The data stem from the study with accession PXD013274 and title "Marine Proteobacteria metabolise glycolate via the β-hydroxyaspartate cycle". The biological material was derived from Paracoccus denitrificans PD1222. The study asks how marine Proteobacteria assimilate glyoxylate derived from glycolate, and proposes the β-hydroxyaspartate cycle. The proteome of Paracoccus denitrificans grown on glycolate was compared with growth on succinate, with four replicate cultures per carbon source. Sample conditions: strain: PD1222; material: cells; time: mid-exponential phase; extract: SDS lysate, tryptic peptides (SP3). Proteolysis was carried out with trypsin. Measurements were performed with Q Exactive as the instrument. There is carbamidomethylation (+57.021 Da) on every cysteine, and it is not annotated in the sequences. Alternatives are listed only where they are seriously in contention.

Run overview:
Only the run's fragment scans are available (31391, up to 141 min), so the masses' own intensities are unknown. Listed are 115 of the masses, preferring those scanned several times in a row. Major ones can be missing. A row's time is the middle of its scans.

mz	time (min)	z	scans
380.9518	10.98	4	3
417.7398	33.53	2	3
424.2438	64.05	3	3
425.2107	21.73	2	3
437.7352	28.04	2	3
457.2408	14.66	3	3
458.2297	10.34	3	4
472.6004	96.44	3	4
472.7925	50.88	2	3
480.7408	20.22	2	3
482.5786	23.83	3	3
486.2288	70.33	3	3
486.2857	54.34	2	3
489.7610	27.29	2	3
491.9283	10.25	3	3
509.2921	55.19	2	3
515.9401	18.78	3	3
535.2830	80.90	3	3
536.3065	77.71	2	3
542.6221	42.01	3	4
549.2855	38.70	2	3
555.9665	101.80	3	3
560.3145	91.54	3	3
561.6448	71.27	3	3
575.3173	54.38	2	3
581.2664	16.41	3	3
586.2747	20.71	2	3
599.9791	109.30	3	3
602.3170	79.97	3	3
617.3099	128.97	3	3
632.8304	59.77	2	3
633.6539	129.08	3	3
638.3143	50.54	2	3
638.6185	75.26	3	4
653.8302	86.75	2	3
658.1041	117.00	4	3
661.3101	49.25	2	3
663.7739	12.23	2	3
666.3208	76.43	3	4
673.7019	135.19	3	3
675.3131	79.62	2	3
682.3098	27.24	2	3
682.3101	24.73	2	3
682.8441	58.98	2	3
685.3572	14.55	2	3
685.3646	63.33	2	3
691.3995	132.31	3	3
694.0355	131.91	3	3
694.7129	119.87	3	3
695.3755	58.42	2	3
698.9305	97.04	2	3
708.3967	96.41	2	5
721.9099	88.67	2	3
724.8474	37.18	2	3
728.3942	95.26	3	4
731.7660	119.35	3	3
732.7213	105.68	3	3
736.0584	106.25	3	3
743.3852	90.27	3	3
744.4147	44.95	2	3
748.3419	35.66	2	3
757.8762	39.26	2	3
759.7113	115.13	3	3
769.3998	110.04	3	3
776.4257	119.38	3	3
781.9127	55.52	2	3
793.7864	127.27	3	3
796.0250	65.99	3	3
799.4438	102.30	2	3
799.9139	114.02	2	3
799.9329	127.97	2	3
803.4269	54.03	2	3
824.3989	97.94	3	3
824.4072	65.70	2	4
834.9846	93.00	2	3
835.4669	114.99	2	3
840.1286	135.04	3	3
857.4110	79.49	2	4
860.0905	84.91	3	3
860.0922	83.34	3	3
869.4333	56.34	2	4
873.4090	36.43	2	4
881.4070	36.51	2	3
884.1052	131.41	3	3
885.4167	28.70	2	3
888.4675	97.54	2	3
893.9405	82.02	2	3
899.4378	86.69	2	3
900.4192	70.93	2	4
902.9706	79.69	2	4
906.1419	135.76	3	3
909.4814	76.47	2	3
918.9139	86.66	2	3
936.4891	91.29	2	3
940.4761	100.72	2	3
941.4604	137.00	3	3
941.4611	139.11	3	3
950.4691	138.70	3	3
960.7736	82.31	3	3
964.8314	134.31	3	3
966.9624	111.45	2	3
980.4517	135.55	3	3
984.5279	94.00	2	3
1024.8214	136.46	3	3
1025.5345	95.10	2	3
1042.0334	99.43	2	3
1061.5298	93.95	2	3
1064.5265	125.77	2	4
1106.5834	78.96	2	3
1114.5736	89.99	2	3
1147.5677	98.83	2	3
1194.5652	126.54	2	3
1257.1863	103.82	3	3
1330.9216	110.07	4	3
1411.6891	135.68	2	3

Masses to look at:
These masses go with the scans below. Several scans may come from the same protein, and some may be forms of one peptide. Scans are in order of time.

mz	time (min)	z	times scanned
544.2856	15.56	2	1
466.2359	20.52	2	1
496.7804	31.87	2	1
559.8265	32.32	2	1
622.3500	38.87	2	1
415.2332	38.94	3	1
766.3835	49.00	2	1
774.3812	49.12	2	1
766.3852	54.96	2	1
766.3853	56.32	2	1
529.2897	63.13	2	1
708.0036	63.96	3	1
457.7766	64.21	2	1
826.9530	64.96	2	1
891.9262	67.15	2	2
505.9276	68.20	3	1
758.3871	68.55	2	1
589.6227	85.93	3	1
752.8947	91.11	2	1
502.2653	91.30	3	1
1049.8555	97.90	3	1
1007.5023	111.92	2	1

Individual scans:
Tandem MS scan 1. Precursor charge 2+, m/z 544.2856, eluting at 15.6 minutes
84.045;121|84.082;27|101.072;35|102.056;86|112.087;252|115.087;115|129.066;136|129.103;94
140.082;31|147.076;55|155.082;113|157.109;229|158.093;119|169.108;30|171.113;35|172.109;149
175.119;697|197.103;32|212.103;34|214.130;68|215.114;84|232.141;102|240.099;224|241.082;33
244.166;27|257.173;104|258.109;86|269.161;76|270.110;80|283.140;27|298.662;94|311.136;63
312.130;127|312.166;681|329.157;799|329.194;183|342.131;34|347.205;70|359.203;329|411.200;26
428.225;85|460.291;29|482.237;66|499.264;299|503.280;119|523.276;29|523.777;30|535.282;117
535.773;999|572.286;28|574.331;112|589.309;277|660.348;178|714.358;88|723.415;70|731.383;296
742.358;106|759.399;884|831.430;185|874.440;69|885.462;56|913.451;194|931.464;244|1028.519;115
Peptide call: RGDVAPYPGR
Estimated confidence: confident, 99%
Protein: Phosphomethylpyrimidine synthase (thiC, A1B684)
Fragment ions: R-NH3 immonium (112.087), int(PG) (155.082), y_1-H2O (157.109), y_1-NH3 (158.093), int(VA) (171.113), y_1 (175.119), b_2-NH3 (197.103), b_2 (214.130), y_2-NH3 (215.114), y_2 (232.141), b_6^2 (298.662), b_3-NH3 (312.130), y_3-NH3 (312.166), b_3 (329.157), y_3 (329.194), b_4-NH3 (411.200), b_4 (428.225), b_5-NH3 (482.237), b_5 (499.264), p-H2O^2 (535.282), p-NH3^2 (535.773), y_5-NH3 (572.286), y_5 (589.309), y_6 (660.348), b_7-NH3 (742.358), y_8 (874.440), a_9 (885.462), b_9 (913.451), y_9 (931.464)
Likely co-fragmented peptide: EQAGENLTAR (2+), giving b_2 (258.109), y_3 (347.205), y_4 (460.291), y_5 (574.331), y_8 (831.430)

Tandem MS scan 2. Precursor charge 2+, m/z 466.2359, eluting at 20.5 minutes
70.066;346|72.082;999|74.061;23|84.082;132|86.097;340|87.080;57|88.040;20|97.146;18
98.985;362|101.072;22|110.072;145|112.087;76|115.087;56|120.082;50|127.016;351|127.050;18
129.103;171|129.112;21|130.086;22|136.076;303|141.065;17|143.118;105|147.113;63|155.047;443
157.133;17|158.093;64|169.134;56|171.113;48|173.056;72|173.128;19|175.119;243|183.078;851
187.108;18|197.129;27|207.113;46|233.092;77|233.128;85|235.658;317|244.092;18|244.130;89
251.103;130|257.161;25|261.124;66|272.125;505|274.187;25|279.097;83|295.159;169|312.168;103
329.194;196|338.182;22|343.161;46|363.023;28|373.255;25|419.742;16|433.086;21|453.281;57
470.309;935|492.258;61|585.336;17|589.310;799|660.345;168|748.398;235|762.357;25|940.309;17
Relative to scan 1, this peptide measures about 156.10 Da lighter. The peaks in common include scan 1's y_1, y_3, y_5 and y_6. Moved by the same mass: that scan's b_3 to 173.056 (b_2 here), b_4 to 272.125 (b_3 here), b_5 to 343.161 (b_4 here).
Peptide call: GDVAPYPGR
Estimated confidence: confident, 99%
Protein: Phosphomethylpyrimidine synthase (thiC, A1B684)
Fragment ions: P immonium (70.066), V immonium (72.082), D immonium (88.040), R-NH3 immonium (112.087), Y immonium (136.076), int(VA-CO) (143.118), b_2-H2O (155.047), y_1-NH3 (158.093), int(VA) (171.113), b_2 (173.056), y_1 (175.119), int(PY-CO) (233.128), a_3 (244.130), int(PY) (261.124), b_3 (272.125), y_5^2 (295.159), y_3-NH3 (312.168), y_3 (329.194), b_4 (343.161), y_4 (492.258), y_5 (589.310), y_6 (660.345)

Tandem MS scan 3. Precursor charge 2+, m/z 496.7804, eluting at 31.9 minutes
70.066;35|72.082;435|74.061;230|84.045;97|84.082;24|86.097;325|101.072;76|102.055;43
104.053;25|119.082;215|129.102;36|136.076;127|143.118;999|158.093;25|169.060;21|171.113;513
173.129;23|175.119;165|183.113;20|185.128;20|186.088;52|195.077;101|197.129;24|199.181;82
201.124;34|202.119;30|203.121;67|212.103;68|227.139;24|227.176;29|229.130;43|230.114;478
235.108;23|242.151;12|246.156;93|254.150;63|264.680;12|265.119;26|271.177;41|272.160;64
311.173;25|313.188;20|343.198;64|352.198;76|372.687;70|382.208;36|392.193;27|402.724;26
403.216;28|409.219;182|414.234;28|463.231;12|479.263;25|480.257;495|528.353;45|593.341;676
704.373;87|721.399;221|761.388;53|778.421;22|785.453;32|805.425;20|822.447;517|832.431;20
Peptide call: AVTQLAYAR
Estimated confidence: confident, 99%
Protein: Phosphomethylpyrimidine synthase (thiC, A1B684)
Fragment ions: V immonium (72.082), T immonium (74.061), Q-NH3 immonium (84.045), L/I immonium (86.097), Q immonium (101.072), Y immonium (136.076), a_2 (143.118), y_1-NH3 (158.093), b_2 (171.113), int(VT-CO) (173.129), y_1 (175.119), int(VT-H2O) (183.113), int(LA) (185.128), int(VT) (201.124), int(TQ-CO) (202.119), int(TQ-H2O) (212.103), y_2-NH3 (229.130), int(TQ) (230.114), int(AY) (235.108), int(QL) (242.151), y_2 (246.156), b_3-H2O (254.150), b_3 (272.160), int(QLA) (313.188), int(TQL) (343.198), b_4-H2O (382.208), y_3-NH3 (392.193), y_7-H2O^2 (402.724), y_7-NH3^2 (403.216), y_3 (409.219), int(TQLA) (414.234), y_4-NH3 (463.231), y_4 (480.257), y_5 (593.341), y_6-NH3 (704.373), y_6 (721.399), y_7-NH3 (805.425), y_7 (822.447)

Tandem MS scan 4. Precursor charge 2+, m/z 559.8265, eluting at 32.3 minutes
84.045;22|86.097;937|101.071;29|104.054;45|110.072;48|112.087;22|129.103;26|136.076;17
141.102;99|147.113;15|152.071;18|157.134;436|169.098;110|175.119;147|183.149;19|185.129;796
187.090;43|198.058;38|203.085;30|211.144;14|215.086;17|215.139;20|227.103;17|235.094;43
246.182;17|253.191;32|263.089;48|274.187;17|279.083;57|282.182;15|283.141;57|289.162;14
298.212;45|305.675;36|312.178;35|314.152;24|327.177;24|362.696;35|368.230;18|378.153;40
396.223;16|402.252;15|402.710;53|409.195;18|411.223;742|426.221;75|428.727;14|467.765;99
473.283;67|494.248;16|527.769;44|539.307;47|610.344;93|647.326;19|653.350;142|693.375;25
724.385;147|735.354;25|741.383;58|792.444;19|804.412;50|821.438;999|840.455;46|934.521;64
Peptide call: AIIPANINHR
Estimated confidence: confident, 99%
Protein: Phosphomethylpyrimidine synthase (thiC, A1B684)
Fragment ions: L/I immonium (86.097), H immonium (110.072), R-NH3 immonium (112.087), int(PA-CO) (141.102), a_2 (157.134), int(PA) (169.098), y_1 (175.119), int(IP-CO) (183.149), b_2 (185.129), int(IP) (211.144), int(IPA) (282.182), int(PAN) (283.141), b_3 (298.212), y_2 (312.178), y_5^2 (327.177), y_6^2 (362.696), int(IPAN) (396.223), y_7-NH3^2 (402.710), y_3-NH3 (409.195), y_7^2 (411.223), y_3 (426.221), y_8^2 (467.765), y_4 (539.307), int(PANINH) (647.326), y_5 (653.350), y_6 (724.385), y_7-NH3 (804.412), y_7 (821.438), y_8 (934.521)
Likely co-fragmented peptide: M[Oxidation]MVMHAINR (2+), giving b_2 (279.083), y_2 (289.162), b_3 (378.153), y_4 (473.283), y_5 (610.344), y_6 (741.383), y_7 (840.455)

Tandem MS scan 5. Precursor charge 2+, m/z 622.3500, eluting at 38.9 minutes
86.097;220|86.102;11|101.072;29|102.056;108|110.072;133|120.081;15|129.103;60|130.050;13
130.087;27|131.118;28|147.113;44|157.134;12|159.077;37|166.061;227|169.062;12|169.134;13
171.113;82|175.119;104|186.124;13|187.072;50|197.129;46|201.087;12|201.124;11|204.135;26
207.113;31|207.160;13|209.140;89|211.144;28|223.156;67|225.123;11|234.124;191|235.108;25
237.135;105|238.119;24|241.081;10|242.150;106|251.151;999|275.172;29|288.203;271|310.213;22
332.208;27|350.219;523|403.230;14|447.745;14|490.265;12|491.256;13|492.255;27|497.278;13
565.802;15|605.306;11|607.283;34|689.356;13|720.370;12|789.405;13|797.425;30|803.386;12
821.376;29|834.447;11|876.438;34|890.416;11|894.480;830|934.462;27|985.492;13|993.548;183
Peptide call: IHVPGSLHDIR
Estimated confidence: confident, 99%
Protein: Phosphomethylpyrimidine synthase (thiC, A1B684)
Fragment ions: L/I immonium (86.097), H immonium (110.072), int(VP-CO) (169.134), y_1 (175.119), int(VP) (197.129), int(SL) (201.124), int(HV-CO) (209.140), a_2 (223.156), int(HV) (237.135), b_2 (251.151), y_2 (288.203), b_3-H2O (332.208), b_3 (350.219), y_3 (403.230), y_8^2 (447.745), int(PGSLH) (492.255), y_9^2 (497.278), y_10^2 (565.802), int(PGSLHD) (607.283), y_7 (797.425), y_8 (894.480), y_9 (993.548)

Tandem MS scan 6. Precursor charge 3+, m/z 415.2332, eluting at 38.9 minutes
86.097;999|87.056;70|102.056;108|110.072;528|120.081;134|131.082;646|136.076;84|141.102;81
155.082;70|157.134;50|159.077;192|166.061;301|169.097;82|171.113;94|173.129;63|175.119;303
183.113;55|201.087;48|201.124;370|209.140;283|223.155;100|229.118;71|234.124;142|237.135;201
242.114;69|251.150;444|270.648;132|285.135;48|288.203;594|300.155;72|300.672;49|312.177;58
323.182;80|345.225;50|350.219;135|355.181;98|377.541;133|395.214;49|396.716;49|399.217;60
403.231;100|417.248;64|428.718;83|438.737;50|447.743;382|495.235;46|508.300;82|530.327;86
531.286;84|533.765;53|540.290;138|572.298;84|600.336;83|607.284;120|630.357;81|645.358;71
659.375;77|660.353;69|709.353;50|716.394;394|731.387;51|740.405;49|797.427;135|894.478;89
Same neutral mass as scan 5, in a different charge state and at about the same time. The peaks in common include that scan's b_2, b_3, y_1, y_2, y_3, y_7, y_8 and y_8^2.
Peptide call: IHVPGSLHDIR
Estimated confidence: confident, 99%
Protein: Phosphomethylpyrimidine synthase (thiC, A1B684)
Fragment ions: L/I immonium (86.097), H immonium (110.072), int(PG) (155.082), int(SL-CO) (173.129), y_1 (175.119), int(SL-H2O) (183.113), int(SL) (201.124), int(HV-CO) (209.140), a_2 (223.155), int(DI) (229.118), int(HV) (237.135), int(PGS) (242.114), b_2 (251.150), y_4^2 (270.648), y_2 (288.203), b_3 (350.219), y_10^3 (377.541), y_7^2 (399.217), y_3 (403.231), y_8-H2O^2 (438.737), y_8^2 (447.743), y_4 (540.290), int(PGSLHD) (607.284), y_6 (740.405), y_7 (797.427), y_8 (894.478)

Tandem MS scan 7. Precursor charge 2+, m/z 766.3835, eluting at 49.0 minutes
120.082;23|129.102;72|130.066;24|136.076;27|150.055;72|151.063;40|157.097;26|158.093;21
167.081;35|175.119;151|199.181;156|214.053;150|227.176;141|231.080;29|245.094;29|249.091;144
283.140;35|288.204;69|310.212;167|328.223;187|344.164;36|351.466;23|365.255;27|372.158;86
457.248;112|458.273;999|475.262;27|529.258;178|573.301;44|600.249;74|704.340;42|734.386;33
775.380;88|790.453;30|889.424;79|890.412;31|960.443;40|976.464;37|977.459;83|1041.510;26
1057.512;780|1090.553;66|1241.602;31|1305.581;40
Peptide call: ILTM[Oxidation]PANAMDPSVR
Estimated confidence: confident, 99%
Protein: Periplasmic binding protein (Pden_1362, A1B1R9)
Fragment ions: y_1-NH3 (158.093), y_1 (175.119), a_2 (199.181), b_2 (227.176), int(TM[Oxidation]-H2O) (231.080), int(M[Oxidation]P) (245.094), int(TM[Oxidation]) (249.091), int(PAN) (283.140), b_3-H2O (310.212), b_3 (328.223), b_4-H2O (457.248), y_4 (458.273), b_4 (475.262), y_10^2 (529.258), y_5 (573.301), int(PANAMD) (600.249), y_6 (704.340), p-CH4SO^2 (734.386), y_7 (775.380), y_8 (889.424), y_10 (1057.512), y_12-CH4SO (1241.602)

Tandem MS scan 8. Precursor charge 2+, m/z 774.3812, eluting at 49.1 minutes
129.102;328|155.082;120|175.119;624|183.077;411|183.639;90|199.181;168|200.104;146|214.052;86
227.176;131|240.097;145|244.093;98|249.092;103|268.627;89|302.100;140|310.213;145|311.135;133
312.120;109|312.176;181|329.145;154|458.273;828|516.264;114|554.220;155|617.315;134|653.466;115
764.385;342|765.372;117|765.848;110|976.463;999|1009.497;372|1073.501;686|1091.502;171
Against scan 7, this peptide measures about 16.00 Da heavier. Shared peaks include that scan's b_2, y_1 and y_4. Shifted by that mass: scan 7's y_10 to 1073.501.
Peptide call: ILTM[Oxidation]PANAM[Oxidation]DPSVR
Estimated confidence: probable, 90%
Protein: Periplasmic binding protein (Pden_1362, A1B1R9)
Fragment ions: y_1 (175.119), a_2 (199.181), b_2 (227.176), int(TM[Oxidation]) (249.092), b_3-H2O (310.213), y_4 (458.273), p-H2O^2 (765.372), y_9 (976.463), y_10 (1073.501)

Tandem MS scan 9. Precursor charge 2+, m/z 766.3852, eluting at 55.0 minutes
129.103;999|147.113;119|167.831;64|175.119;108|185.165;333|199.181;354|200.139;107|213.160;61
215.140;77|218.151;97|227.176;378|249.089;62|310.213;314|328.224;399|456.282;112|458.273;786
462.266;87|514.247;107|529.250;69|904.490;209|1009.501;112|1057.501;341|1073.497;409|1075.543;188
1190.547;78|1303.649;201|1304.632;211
The same precursor as scan 7, but 6 min later. A modification may sit on another residue here, which would move the fragments between the two sites. Recurring here: that scan's b_2, b_3, y_1 and y_4.
Peptide call: ILTMPANAM[Oxidation]DPSVR
Estimated confidence: likely, 75%
Runners-up: ILTM[Oxidation]PANAMDPSVR - unlikely, 10%
Protein: Periplasmic binding protein (Pden_1362, A1B1R9)
Fragment ions under the best match: y_1 (175.119), a_2 (199.181), int(LT) (215.140), b_2 (227.176), b_3-H2O (310.213), b_3 (328.224), y_4 (458.273), y_10 (1073.497)

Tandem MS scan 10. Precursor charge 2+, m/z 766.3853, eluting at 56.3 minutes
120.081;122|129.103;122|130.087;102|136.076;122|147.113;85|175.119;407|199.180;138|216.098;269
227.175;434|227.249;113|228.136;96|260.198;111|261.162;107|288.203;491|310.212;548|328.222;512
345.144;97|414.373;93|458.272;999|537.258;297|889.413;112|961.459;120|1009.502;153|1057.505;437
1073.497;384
Same precursor as scan 7, but 7 min later. A modification may sit on another residue here, which would move the fragments between the two sites. Shared peaks include scan 7's b_2, b_3, y_1 and y_4.
Peptide call: ILTMPANAM[Oxidation]DPSVR
Estimated confidence: likely, 75%
Runners-up: ILTM[Oxidation]PANAMDPSVR - unlikely, 15%
Protein: Periplasmic binding protein (Pden_1362, A1B1R9)
Fragment ions under the best match: y_1 (175.119), a_2 (199.180), b_2 (227.175), b_3-H2O (310.212), b_3 (328.222), y_4 (458.272), y_10^2 (537.258), y_10-CH4SO (1009.502), y_10 (1073.497)

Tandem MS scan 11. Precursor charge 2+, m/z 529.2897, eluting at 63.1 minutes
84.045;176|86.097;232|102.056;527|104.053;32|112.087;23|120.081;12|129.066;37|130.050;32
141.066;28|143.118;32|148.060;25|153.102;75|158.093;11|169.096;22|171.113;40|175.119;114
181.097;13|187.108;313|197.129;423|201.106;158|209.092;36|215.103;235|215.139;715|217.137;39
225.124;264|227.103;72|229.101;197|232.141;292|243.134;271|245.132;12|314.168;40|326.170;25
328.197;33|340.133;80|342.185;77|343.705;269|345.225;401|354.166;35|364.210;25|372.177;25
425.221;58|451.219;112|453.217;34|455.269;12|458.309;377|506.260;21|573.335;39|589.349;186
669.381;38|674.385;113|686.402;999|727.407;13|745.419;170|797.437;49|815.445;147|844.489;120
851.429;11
Peptide call: ELEPMIIGR
Estimated confidence: confident, 99%
Protein: Phosphomethylpyrimidine synthase (thiC, A1B684)
Fragment ions: E-H2O immonium (84.045), L/I immonium (86.097), a_1 (102.056), M immonium (104.053), R-NH3 immonium (112.087), int(IG-CO) (143.118), y_1-NH3 (158.093), int(IG) (171.113), y_1 (175.119), int(PM-CO) (201.106), int(EP-H2O) (209.092), a_2 (215.139), int(MI-CO) (217.137), b_2-H2O (225.124), int(EP) (227.103), int(PM) (229.101), y_2 (232.141), b_2 (243.134), int(MI) (245.132), y_3-NH3 (328.197), int(PMI) (342.185), y_6^2 (343.705), y_3 (345.225), b_3-H2O (354.166), b_3 (372.177), b_4-H2O (451.219), int(PMII) (455.269), y_4 (458.309), y_5 (589.349), y_6-NH3 (669.381), y_6 (686.402), y_7-H2O (797.437), y_7 (815.445)

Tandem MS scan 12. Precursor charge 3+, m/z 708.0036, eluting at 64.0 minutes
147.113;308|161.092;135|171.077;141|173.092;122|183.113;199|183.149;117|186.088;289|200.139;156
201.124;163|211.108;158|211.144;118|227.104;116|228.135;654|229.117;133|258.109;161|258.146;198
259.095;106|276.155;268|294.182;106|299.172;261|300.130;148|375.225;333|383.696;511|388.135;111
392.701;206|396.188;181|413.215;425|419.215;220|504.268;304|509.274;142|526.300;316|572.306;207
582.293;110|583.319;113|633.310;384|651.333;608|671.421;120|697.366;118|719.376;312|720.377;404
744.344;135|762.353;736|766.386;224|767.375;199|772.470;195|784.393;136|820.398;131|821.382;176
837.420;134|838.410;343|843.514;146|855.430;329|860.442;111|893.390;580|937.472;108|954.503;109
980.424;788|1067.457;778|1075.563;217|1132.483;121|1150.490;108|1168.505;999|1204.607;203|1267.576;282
Peptide call: INANIGNSAVTSSMEEEVEK
Estimated confidence: confident, 99%
Protein: Phosphomethylpyrimidine synthase (thiC, A1B684)
Fragment ions: y_1 (147.113), int(VT-H2O) (183.113), int(NA) (186.088), a_2 (200.139), int(VT) (201.124), b_2-NH3 (211.108), b_2 (228.135), int(EV) (229.117), y_2-H2O (258.146), int(EE) (259.095), y_2 (276.155), b_3 (299.172), int(NAN) (300.130), y_3 (375.225), int(EEE) (388.135), b_4-NH3 (396.188), b_4 (413.215), y_4 (504.268), b_5-NH3 (509.274), b_5 (526.300), b_6 (583.319), y_5 (633.310), b_7 (697.366), y_6-H2O (744.344), y_6 (762.353), b_8-H2O (766.386), b_8-NH3 (767.375), b_8 (784.393), b_9-H2O (837.420), b_9-NH3 (838.410), b_9 (855.430), y_7 (893.390), b_10-NH3 (937.472), b_10 (954.503), y_8 (980.424), y_9 (1067.457), y_10-H2O (1150.490), y_10 (1168.505), y_11 (1267.576)

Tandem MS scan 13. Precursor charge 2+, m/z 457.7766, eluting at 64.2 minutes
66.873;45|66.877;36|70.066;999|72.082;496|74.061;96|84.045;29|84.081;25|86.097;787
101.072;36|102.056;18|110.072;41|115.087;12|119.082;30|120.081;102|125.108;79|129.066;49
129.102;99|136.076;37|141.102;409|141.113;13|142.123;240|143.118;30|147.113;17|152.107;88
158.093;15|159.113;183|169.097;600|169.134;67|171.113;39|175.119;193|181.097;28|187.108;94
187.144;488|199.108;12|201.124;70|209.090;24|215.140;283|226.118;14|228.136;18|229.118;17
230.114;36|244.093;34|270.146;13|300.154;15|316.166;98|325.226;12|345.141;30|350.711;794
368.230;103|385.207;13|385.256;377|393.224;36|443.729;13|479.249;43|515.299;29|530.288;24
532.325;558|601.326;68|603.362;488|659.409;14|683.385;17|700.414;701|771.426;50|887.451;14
Peptide call: LTPAFPLR
Estimated confidence: confident, 99%
Protein: Phosphomethylpyrimidine synthase (thiC, A1B684)
Fragment ions: P immonium (70.066), T immonium (74.061), L/I immonium (86.097), F immonium (120.081), int(PA-CO) (141.102), y_1-NH3 (158.093), int(PA) (169.097), int(TP-CO) (171.113), y_1 (175.119), int(TP-H2O) (181.097), a_2 (187.144), int(TP) (199.108), b_2 (215.140), int(TPA) (270.146), int(PAF) (316.166), y_6^2 (350.711), y_3-NH3 (368.230), y_3 (385.256), y_4-NH3 (515.299), y_4 (532.325), y_5 (603.362), y_6-NH3 (683.385), y_6 (700.414)

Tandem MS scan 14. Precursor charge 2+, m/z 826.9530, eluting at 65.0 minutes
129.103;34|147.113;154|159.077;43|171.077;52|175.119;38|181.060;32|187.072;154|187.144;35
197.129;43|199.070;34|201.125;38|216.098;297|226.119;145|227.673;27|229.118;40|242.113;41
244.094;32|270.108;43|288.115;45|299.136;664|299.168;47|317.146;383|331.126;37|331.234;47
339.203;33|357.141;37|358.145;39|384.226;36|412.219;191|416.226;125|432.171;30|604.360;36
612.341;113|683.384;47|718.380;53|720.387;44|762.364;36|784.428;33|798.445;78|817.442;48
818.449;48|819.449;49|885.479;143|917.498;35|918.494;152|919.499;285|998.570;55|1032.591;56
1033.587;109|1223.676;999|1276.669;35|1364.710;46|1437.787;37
Peptide call: SQTIPQITTGPLPGSR
Estimated confidence: confident, 99%
Protein: Phosphomethylpyrimidine synthase (thiC, A1B684)
Fragment ions: int(TG) (159.077), y_1 (175.119), b_2-NH3 (199.070), b_2 (216.098), int(PQ) (226.119), int(PGS) (242.113), b_3-H2O (299.136), b_3 (317.146), int(IPQ) (339.203), b_4-H2O (412.219), y_4 (416.226), y_12^2 (612.341), y_7 (683.384), y_8 (784.428), y_9 (885.479), y_10 (998.570), y_12 (1223.676)

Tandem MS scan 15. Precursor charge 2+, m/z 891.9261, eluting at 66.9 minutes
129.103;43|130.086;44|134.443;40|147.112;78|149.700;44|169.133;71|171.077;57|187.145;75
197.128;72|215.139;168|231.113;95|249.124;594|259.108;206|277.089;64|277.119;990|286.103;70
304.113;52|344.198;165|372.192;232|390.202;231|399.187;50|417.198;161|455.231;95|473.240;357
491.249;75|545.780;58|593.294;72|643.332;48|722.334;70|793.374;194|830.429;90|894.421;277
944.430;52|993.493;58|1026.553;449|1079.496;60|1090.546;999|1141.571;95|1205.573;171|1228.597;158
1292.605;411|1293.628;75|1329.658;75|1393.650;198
Peptide call: EFLTSDPVTAEM[Oxidation]EAVK
Estimated confidence: confident, 99%
Protein: Periplasmic binding protein (Pden_1362, A1B1R9)
Fragment ions: y_1-H2O (129.103), y_1-NH3 (130.086), y_1 (147.112), int(PV-CO) (169.133), int(LT-CO) (187.145), int(PV) (197.128), int(LT) (215.139), a_2 (249.124), b_2-H2O (259.108), b_2 (277.119), int(TSD-H2O) (286.103), int(TSD) (304.113), b_3-H2O (372.192), b_3 (390.202), int(SDPV) (399.187), int(LTSD) (417.198), b_4-H2O (473.240), b_4 (491.249), y_10^2 (545.780), y_5 (593.294), y_6 (722.334), y_7 (793.374), y_8-CH4SO (830.429), y_8 (894.421), y_9 (993.493), y_10-CH4SO (1026.553), y_10 (1090.546), y_11-CH4SO (1141.571), y_11 (1205.573), y_12-CH4SO (1228.597), y_12 (1292.605), y_13-CH4SO (1329.658), y_13 (1393.650)

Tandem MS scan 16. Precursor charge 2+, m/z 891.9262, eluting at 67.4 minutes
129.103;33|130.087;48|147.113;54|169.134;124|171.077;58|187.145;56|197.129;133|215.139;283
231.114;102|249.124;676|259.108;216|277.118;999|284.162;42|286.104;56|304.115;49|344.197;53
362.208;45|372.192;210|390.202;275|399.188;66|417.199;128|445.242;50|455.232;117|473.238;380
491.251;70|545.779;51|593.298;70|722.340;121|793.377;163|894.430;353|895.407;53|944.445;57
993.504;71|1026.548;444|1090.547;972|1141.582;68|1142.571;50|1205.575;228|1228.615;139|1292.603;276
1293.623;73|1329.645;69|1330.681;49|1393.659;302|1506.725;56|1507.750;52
Same precursor as scan 15. Shared peaks include that scan's y_6, y_7, y_8, y_10, y_10^2, y_11, y_12 and y_13.
Peptide call: EFLTSDPVTAEM[Oxidation]EAVK
Estimated confidence: confident, 99%
Protein: Periplasmic binding protein (Pden_1362, A1B1R9)
Fragment ions: y_1-H2O (129.103), y_1-NH3 (130.087), y_1 (147.113), int(PV-CO) (169.134), int(LT-CO) (187.145), int(PV) (197.129), int(LT) (215.139), a_2 (249.124), b_2-H2O (259.108), b_2 (277.118), int(TSD-H2O) (286.104), int(TSD) (304.115), a_3 (362.208), b_3-H2O (372.192), b_3 (390.202), int(SDPV) (399.188), int(LTSD) (417.199), b_4-H2O (473.238), b_4 (491.251), y_10^2 (545.779), y_5 (593.298), y_6 (722.340), y_7 (793.377), y_8 (894.430), y_10-CH4SO (1026.548), y_10 (1090.547), y_11-CH4SO (1141.582), y_11 (1205.575), y_12-CH4SO (1228.615), y_12 (1292.603), y_13 (1393.659), y_14 (1506.725)

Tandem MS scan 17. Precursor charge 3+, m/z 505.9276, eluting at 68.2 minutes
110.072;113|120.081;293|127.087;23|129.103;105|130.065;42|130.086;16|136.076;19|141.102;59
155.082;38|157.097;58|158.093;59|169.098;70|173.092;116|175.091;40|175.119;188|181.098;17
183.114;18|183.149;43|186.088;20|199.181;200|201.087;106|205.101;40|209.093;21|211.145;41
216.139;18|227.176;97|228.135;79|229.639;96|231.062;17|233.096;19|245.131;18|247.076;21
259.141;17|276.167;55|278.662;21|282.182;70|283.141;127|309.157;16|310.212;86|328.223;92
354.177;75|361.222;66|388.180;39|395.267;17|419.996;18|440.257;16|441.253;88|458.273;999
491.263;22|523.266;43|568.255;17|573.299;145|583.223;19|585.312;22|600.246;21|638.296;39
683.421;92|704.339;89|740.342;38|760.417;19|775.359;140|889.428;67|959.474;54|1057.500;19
Compared with scan 7, the neutral mass is about 15.99 Da lighter. The peaks in common include scan 7's b_2, b_3, y_1, y_4, y_5, y_6, y_8 and y_10.
Peptide call: ILTMPANAMDPSVR
Estimated confidence: confident, 99%
Protein: Periplasmic binding protein (Pden_1362, A1B1R9)
Fragment ions: int(PA-CO) (141.102), y_1-NH3 (158.093), int(PA) (169.098), y_1 (175.119), int(AN) (186.088), a_2 (199.181), int(TM-CO) (205.101), b_2 (227.176), y_4^2 (229.639), int(TM) (233.096), int(MD) (247.076), int(PAN) (283.141), b_3-H2O (310.212), b_3 (328.223), int(PANA) (354.177), y_3 (361.222), y_4-H2O (440.257), b_4-H2O (441.253), y_4 (458.273), y_5 (573.299), int(PANAMD) (600.246), y_6 (704.339), y_8 (889.428), y_10 (1057.500)

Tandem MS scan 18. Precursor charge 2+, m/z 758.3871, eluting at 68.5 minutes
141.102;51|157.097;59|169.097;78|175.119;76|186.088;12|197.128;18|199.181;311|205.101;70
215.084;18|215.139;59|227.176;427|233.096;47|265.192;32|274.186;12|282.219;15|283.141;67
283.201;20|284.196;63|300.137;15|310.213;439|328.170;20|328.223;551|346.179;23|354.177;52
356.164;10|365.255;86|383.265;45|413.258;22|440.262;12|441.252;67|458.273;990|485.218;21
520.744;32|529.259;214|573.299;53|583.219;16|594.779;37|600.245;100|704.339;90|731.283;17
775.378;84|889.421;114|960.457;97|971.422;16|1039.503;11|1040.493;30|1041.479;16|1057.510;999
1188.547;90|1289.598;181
Same neutral mass as scan 17, in a different charge state and at about the same time. Recurring here: scan 17's b_2, b_3, y_1, y_4, y_5, y_6, y_8 and y_10.
Peptide call: ILTMPANAMDPSVR
Estimated confidence: confident, 99%
Protein: Periplasmic binding protein (Pden_1362, A1B1R9)
Fragment ions: int(PA-CO) (141.102), int(PA) (169.097), y_1 (175.119), int(AN) (186.088), int(LT-H2O) (197.128), a_2 (199.181), int(TM-CO) (205.101), int(TM-H2O) (215.084), int(LT) (215.139), b_2 (227.176), int(TM) (233.096), y_2 (274.186), int(PAN) (283.141), int(MPA) (300.137), b_3-H2O (310.213), int(LTM-H2O) (328.170), b_3 (328.223), int(LTM) (346.179), int(PANA) (354.177), y_4-H2O (440.262), b_4-H2O (441.252), y_4 (458.273), int(PANAM) (485.218), y_10-NH3^2 (520.744), y_10^2 (529.259), y_5 (573.299), y_11^2 (594.779), int(PANAMD) (600.245), y_6 (704.339), y_7 (775.378), y_8 (889.421), y_9 (960.457), y_10-H2O (1039.503), b_10-H2O (1040.493), b_10-NH3 (1041.479), y_10 (1057.510), y_11 (1188.547), y_12 (1289.598)

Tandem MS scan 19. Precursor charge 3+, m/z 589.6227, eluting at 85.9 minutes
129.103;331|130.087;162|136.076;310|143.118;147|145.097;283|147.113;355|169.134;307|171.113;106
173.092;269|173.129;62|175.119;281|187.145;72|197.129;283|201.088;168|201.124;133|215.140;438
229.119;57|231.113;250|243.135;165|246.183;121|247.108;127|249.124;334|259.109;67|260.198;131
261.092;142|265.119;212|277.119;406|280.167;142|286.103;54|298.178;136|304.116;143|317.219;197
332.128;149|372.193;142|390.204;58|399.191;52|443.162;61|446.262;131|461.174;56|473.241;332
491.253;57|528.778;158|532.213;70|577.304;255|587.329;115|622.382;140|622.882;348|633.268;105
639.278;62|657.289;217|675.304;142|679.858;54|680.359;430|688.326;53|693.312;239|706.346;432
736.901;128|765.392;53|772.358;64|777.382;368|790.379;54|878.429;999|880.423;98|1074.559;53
Against scan 15, this peptide measures about 15.99 Da lighter. Recurring here: that scan's b_2, b_3, b_4 and y_1. Shifted by that mass: scan 15's y_5 to 577.304, y_6 to 706.346, y_7 to 777.382, y_8 to 878.429, y_10 to 1074.559.
Peptide call: EFLTSDPVTAEMEAVK
Estimated confidence: confident, 99%
Protein: Periplasmic binding protein (Pden_1362, A1B1R9)
Fragment ions: y_1-H2O (129.103), y_1-NH3 (130.087), int(AV-CO) (143.118), int(TA-CO) (145.097), y_1 (147.113), int(PV-CO) (169.134), int(AV) (171.113), int(TA) (173.092), int(VT-CO) (173.129), int(LT-CO) (187.145), int(PV) (197.129), int(AE) (201.088), int(VT) (201.124), int(LT) (215.140), y_2 (246.183), a_2 (249.124), b_2-H2O (259.109), int(EM) (261.092), b_2 (277.119), int(PVT-H2O) (280.167), int(TSD-H2O) (286.103), int(PVT) (298.178), int(TSD) (304.116), y_3 (317.219), int(AEM) (332.128), b_3-H2O (372.193), b_3 (390.204), int(SDPV) (399.191), y_4 (446.262), int(AEME) (461.174), b_4-H2O (473.241), b_4 (491.253), y_10-H2O^2 (528.778), y_5 (577.304), b_6-H2O (675.304), b_6 (693.312), y_6 (706.346), b_7-H2O (772.358), y_7 (777.382), y_8 (878.429), y_10 (1074.559)

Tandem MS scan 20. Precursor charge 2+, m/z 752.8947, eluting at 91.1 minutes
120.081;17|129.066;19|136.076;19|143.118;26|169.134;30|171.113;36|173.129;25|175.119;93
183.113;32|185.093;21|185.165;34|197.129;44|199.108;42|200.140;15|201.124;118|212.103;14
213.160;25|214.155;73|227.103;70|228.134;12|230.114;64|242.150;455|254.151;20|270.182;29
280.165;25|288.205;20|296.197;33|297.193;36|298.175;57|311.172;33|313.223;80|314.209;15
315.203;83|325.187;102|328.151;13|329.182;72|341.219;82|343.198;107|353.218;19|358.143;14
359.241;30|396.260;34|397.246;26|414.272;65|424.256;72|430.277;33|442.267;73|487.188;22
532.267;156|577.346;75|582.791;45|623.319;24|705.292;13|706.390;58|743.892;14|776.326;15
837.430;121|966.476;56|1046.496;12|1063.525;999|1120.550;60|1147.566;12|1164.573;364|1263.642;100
Peptide call: AGIVTPEMEFAAIR
Estimated confidence: confident, 99%
Protein: Phosphomethylpyrimidine synthase (thiC, A1B684)
Fragment ions: F immonium (120.081), b_2 (129.066), int(GI-CO) (143.118), int(GI) (171.113), int(VT-CO) (173.129), y_1 (175.119), int(VT-H2O) (183.113), int(IV-CO) (185.165), int(TP) (199.108), int(VT) (201.124), int(IV) (213.160), a_3 (214.155), int(PE) (227.103), b_3 (242.150), int(GIV) (270.182), int(VTP-H2O) (280.165), y_2 (288.205), int(IVT-H2O) (296.197), int(VTP) (298.175), a_4 (313.223), int(IVT) (314.209), int(TPE) (328.151), b_4 (341.219), int(PEM) (358.143), y_3 (359.241), a_5 (414.272), b_5-H2O (424.256), y_4 (430.277), b_5 (442.267), int(PEME) (487.188), y_9^2 (532.267), y_5 (577.346), y_10^2 (582.791), y_11-H2O^2 (623.319), int(PEMEFA) (705.292), y_6 (706.390), p-H2O^2 (743.892), y_7 (837.430), y_8 (966.476), y_9-NH3 (1046.496), y_9 (1063.525), y_10 (1164.573), y_11 (1263.642)

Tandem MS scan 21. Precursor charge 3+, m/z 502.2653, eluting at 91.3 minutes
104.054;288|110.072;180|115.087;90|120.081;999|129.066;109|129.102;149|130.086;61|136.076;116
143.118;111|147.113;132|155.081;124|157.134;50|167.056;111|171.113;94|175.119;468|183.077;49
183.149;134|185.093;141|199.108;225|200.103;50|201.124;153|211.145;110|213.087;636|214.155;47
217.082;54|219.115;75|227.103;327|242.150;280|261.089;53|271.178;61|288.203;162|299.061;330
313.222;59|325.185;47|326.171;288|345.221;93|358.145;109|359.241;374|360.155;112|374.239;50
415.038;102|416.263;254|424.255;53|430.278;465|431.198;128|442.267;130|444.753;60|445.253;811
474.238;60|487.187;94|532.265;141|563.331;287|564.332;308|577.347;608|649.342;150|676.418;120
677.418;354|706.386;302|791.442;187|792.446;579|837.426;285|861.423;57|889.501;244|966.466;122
Same neutral mass as scan 20, at another charge and at about the same time. Recurring here: scan 20's y_2, y_3, y_4, y_5, y_6, y_7, y_8 and y_9^2.
Peptide call: AGIVTPEMEFAAIR
Estimated confidence: confident, 99%
Protein: Phosphomethylpyrimidine synthase (thiC, A1B684)
Fragment ions: M immonium (104.054), F immonium (120.081), b_2 (129.066), y_1 (175.119), a_3 (214.155), b_3 (242.150), y_2-NH3 (271.178), y_2 (288.203), int(PEM) (358.145), y_3 (359.241), b_5-H2O (424.255), y_4 (430.278), b_5 (442.267), int(PEME) (487.187), y_9^2 (532.265), y_5 (577.347), y_6 (706.386), y_7 (837.426), y_8 (966.466)
Likely co-fragmented peptide: LPDLFAAVR (2+), giving b_2 (211.145), b_3 (326.171), y_4 (416.263), y_5 (563.331), y_6 (676.418), y_7 (791.442)

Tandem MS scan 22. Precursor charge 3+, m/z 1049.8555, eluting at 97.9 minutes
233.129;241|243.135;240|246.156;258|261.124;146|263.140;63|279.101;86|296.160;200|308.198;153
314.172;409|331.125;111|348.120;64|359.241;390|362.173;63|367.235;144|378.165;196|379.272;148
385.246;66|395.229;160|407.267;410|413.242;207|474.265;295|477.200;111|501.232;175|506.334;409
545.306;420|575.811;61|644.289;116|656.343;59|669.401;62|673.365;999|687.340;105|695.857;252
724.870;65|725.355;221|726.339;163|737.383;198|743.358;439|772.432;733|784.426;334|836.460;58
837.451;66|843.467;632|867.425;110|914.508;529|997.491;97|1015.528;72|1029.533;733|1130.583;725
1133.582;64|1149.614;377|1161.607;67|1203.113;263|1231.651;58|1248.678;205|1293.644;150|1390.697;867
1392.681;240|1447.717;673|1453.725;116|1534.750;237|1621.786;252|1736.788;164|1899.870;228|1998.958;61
Peptide call: EIAVSNEPPLVVYDSSGPYTDAAVQADIAR
Estimated confidence: confident, 99%
Protein: Phosphomethylpyrimidine synthase (thiC, A1B684)
Fragment ions: int(PY-CO) (233.129), b_2 (243.135), y_2 (246.156), int(PY) (261.124), int(VY) (263.140), b_3-H2O (296.160), int(PPL) (308.198), b_3 (314.172), int(SNE) (331.125), y_3 (359.241), int(PYT) (362.173), int(VYD) (378.165), a_4 (385.246), b_4-H2O (395.229), int(PPLV) (407.267), b_4 (413.242), y_4 (474.265), int(PYTD) (477.200), int(PPLVV) (506.334), y_5 (545.306), y_6-NH3 (656.343), int(PPLVVY) (669.401), y_6 (673.365), y_13-NH3^2 (687.340), y_13^2 (695.857), b_7-H2O (725.355), b_7-NH3 (726.339), b_7 (743.358), y_7 (772.432), y_8 (843.467), y_9 (914.508), y_10 (1029.533), y_11 (1130.583), b_11 (1149.614), y_23^2 (1203.113), b_12-NH3 (1231.651), b_12 (1248.678), y_12 (1293.644), y_13 (1390.697), y_14 (1447.717), y_15 (1534.750), y_16 (1621.786), y_18 (1899.870), y_19 (1998.958)

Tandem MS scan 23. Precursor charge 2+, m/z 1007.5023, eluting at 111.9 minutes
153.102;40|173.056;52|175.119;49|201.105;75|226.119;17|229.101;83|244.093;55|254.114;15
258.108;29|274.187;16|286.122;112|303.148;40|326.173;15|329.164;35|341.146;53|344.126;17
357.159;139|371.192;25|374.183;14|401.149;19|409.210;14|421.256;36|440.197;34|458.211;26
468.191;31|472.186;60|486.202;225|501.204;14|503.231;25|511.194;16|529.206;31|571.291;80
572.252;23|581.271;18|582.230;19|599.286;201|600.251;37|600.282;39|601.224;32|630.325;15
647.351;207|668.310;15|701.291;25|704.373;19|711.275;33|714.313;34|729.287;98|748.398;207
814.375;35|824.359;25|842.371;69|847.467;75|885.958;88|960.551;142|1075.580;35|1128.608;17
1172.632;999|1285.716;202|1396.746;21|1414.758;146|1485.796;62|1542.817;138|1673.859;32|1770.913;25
Peptide call: DGAPMGAELPDLVTPEFVR
Estimated confidence: confident, 99%
Protein: Phosphomethylpyrimidine synthase (thiC, A1B684)
Fragment ions: b_2 (173.056), y_1 (175.119), int(PM-CO) (201.105), int(GAP) (226.119), int(PM) (229.101), b_3 (244.093), int(GAE) (258.108), y_2 (274.187), int(PMG) (286.122), int(LPD) (326.173), b_4 (341.146), int(GAPM) (357.159), int(GAEL) (371.192), y_3 (421.256), b_5 (472.186), int(PMGAE) (486.202), b_6-H2O (511.194), b_6 (529.206), b_7-H2O (582.230), int(PMGAEL) (599.286), y_5-NH3 (630.325), y_5 (647.351), a_8 (701.291), b_8-H2O (711.275), b_8 (729.287), y_6 (748.398), a_9 (814.375), b_9-H2O (824.359), b_9 (842.371), y_7 (847.467), y_16^2 (885.958), y_8 (960.551), y_9 (1075.580), y_10 (1172.632), y_11 (1285.716), y_12-H2O (1396.746), y_12 (1414.758), y_13 (1485.796), y_14 (1542.817), y_15 (1673.859), y_16 (1770.913)

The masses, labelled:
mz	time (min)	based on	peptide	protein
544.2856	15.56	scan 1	RGDVAPYPGR	thiC
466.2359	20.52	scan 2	GDVAPYPGR	thiC
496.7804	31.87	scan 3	AVTQLAYAR	thiC
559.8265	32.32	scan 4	AIIPANINHR	thiC
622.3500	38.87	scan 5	IHVPGSLHDIR	thiC
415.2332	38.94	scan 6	IHVPGSLHDIR	thiC
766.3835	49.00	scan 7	ILTM[Oxidation]PANAMDPSVR	Periplasmic binding protein (A1B1R9)
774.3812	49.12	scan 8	ILTM[Oxidation]PANAM[Oxidation]DPSVR	Periplasmic binding protein (A1B1R9)
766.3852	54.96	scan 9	ILTMPANAM[Oxidation]DPSVR (site uncertain)	Periplasmic binding protein (A1B1R9)
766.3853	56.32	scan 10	ILTMPANAM[Oxidation]DPSVR (site uncertain)	Periplasmic binding protein (A1B1R9)
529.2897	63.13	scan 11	ELEPMIIGR	thiC
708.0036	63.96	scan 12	INANIGNSAVTSSMEEEVEK	thiC
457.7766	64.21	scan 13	LTPAFPLR	thiC
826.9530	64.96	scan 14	SQTIPQITTGPLPGSR	thiC
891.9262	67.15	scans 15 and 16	EFLTSDPVTAEM[Oxidation]EAVK	Periplasmic binding protein (A1B1R9)
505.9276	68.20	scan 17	ILTMPANAMDPSVR	Periplasmic binding protein (A1B1R9)
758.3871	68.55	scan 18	ILTMPANAMDPSVR	Periplasmic binding protein (A1B1R9)
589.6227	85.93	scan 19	EFLTSDPVTAEMEAVK	Periplasmic binding protein (A1B1R9)
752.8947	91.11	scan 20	AGIVTPEMEFAAIR	thiC
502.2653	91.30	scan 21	AGIVTPEMEFAAIR	thiC
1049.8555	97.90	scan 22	EIAVSNEPPLVVYDSSGPYTDAAVQADIAR	thiC
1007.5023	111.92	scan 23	DGAPMGAELPDLVTPEFVR	thiC

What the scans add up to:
- Scans 1, 2, 3, 4, 5, 6, 11, 12, 13, 14, 20, 21, 22 and 23: 12 peptides of Phosphomethylpyrimidine synthase (thiC, A1B684). These scans cover residues 2-17, 19-29, 34-63, 76-85, 100-107, 118-140, 152-170, 178-196 and 202-221 of its 599 residues.
- Scans 7, 8, 9, 10, 15, 16, 17, 18 and 19: 2 peptides of Periplasmic binding protein (Pden_1362, A1B1R9). These scans cover residues 285-300 and 304-317 of its 335 residues.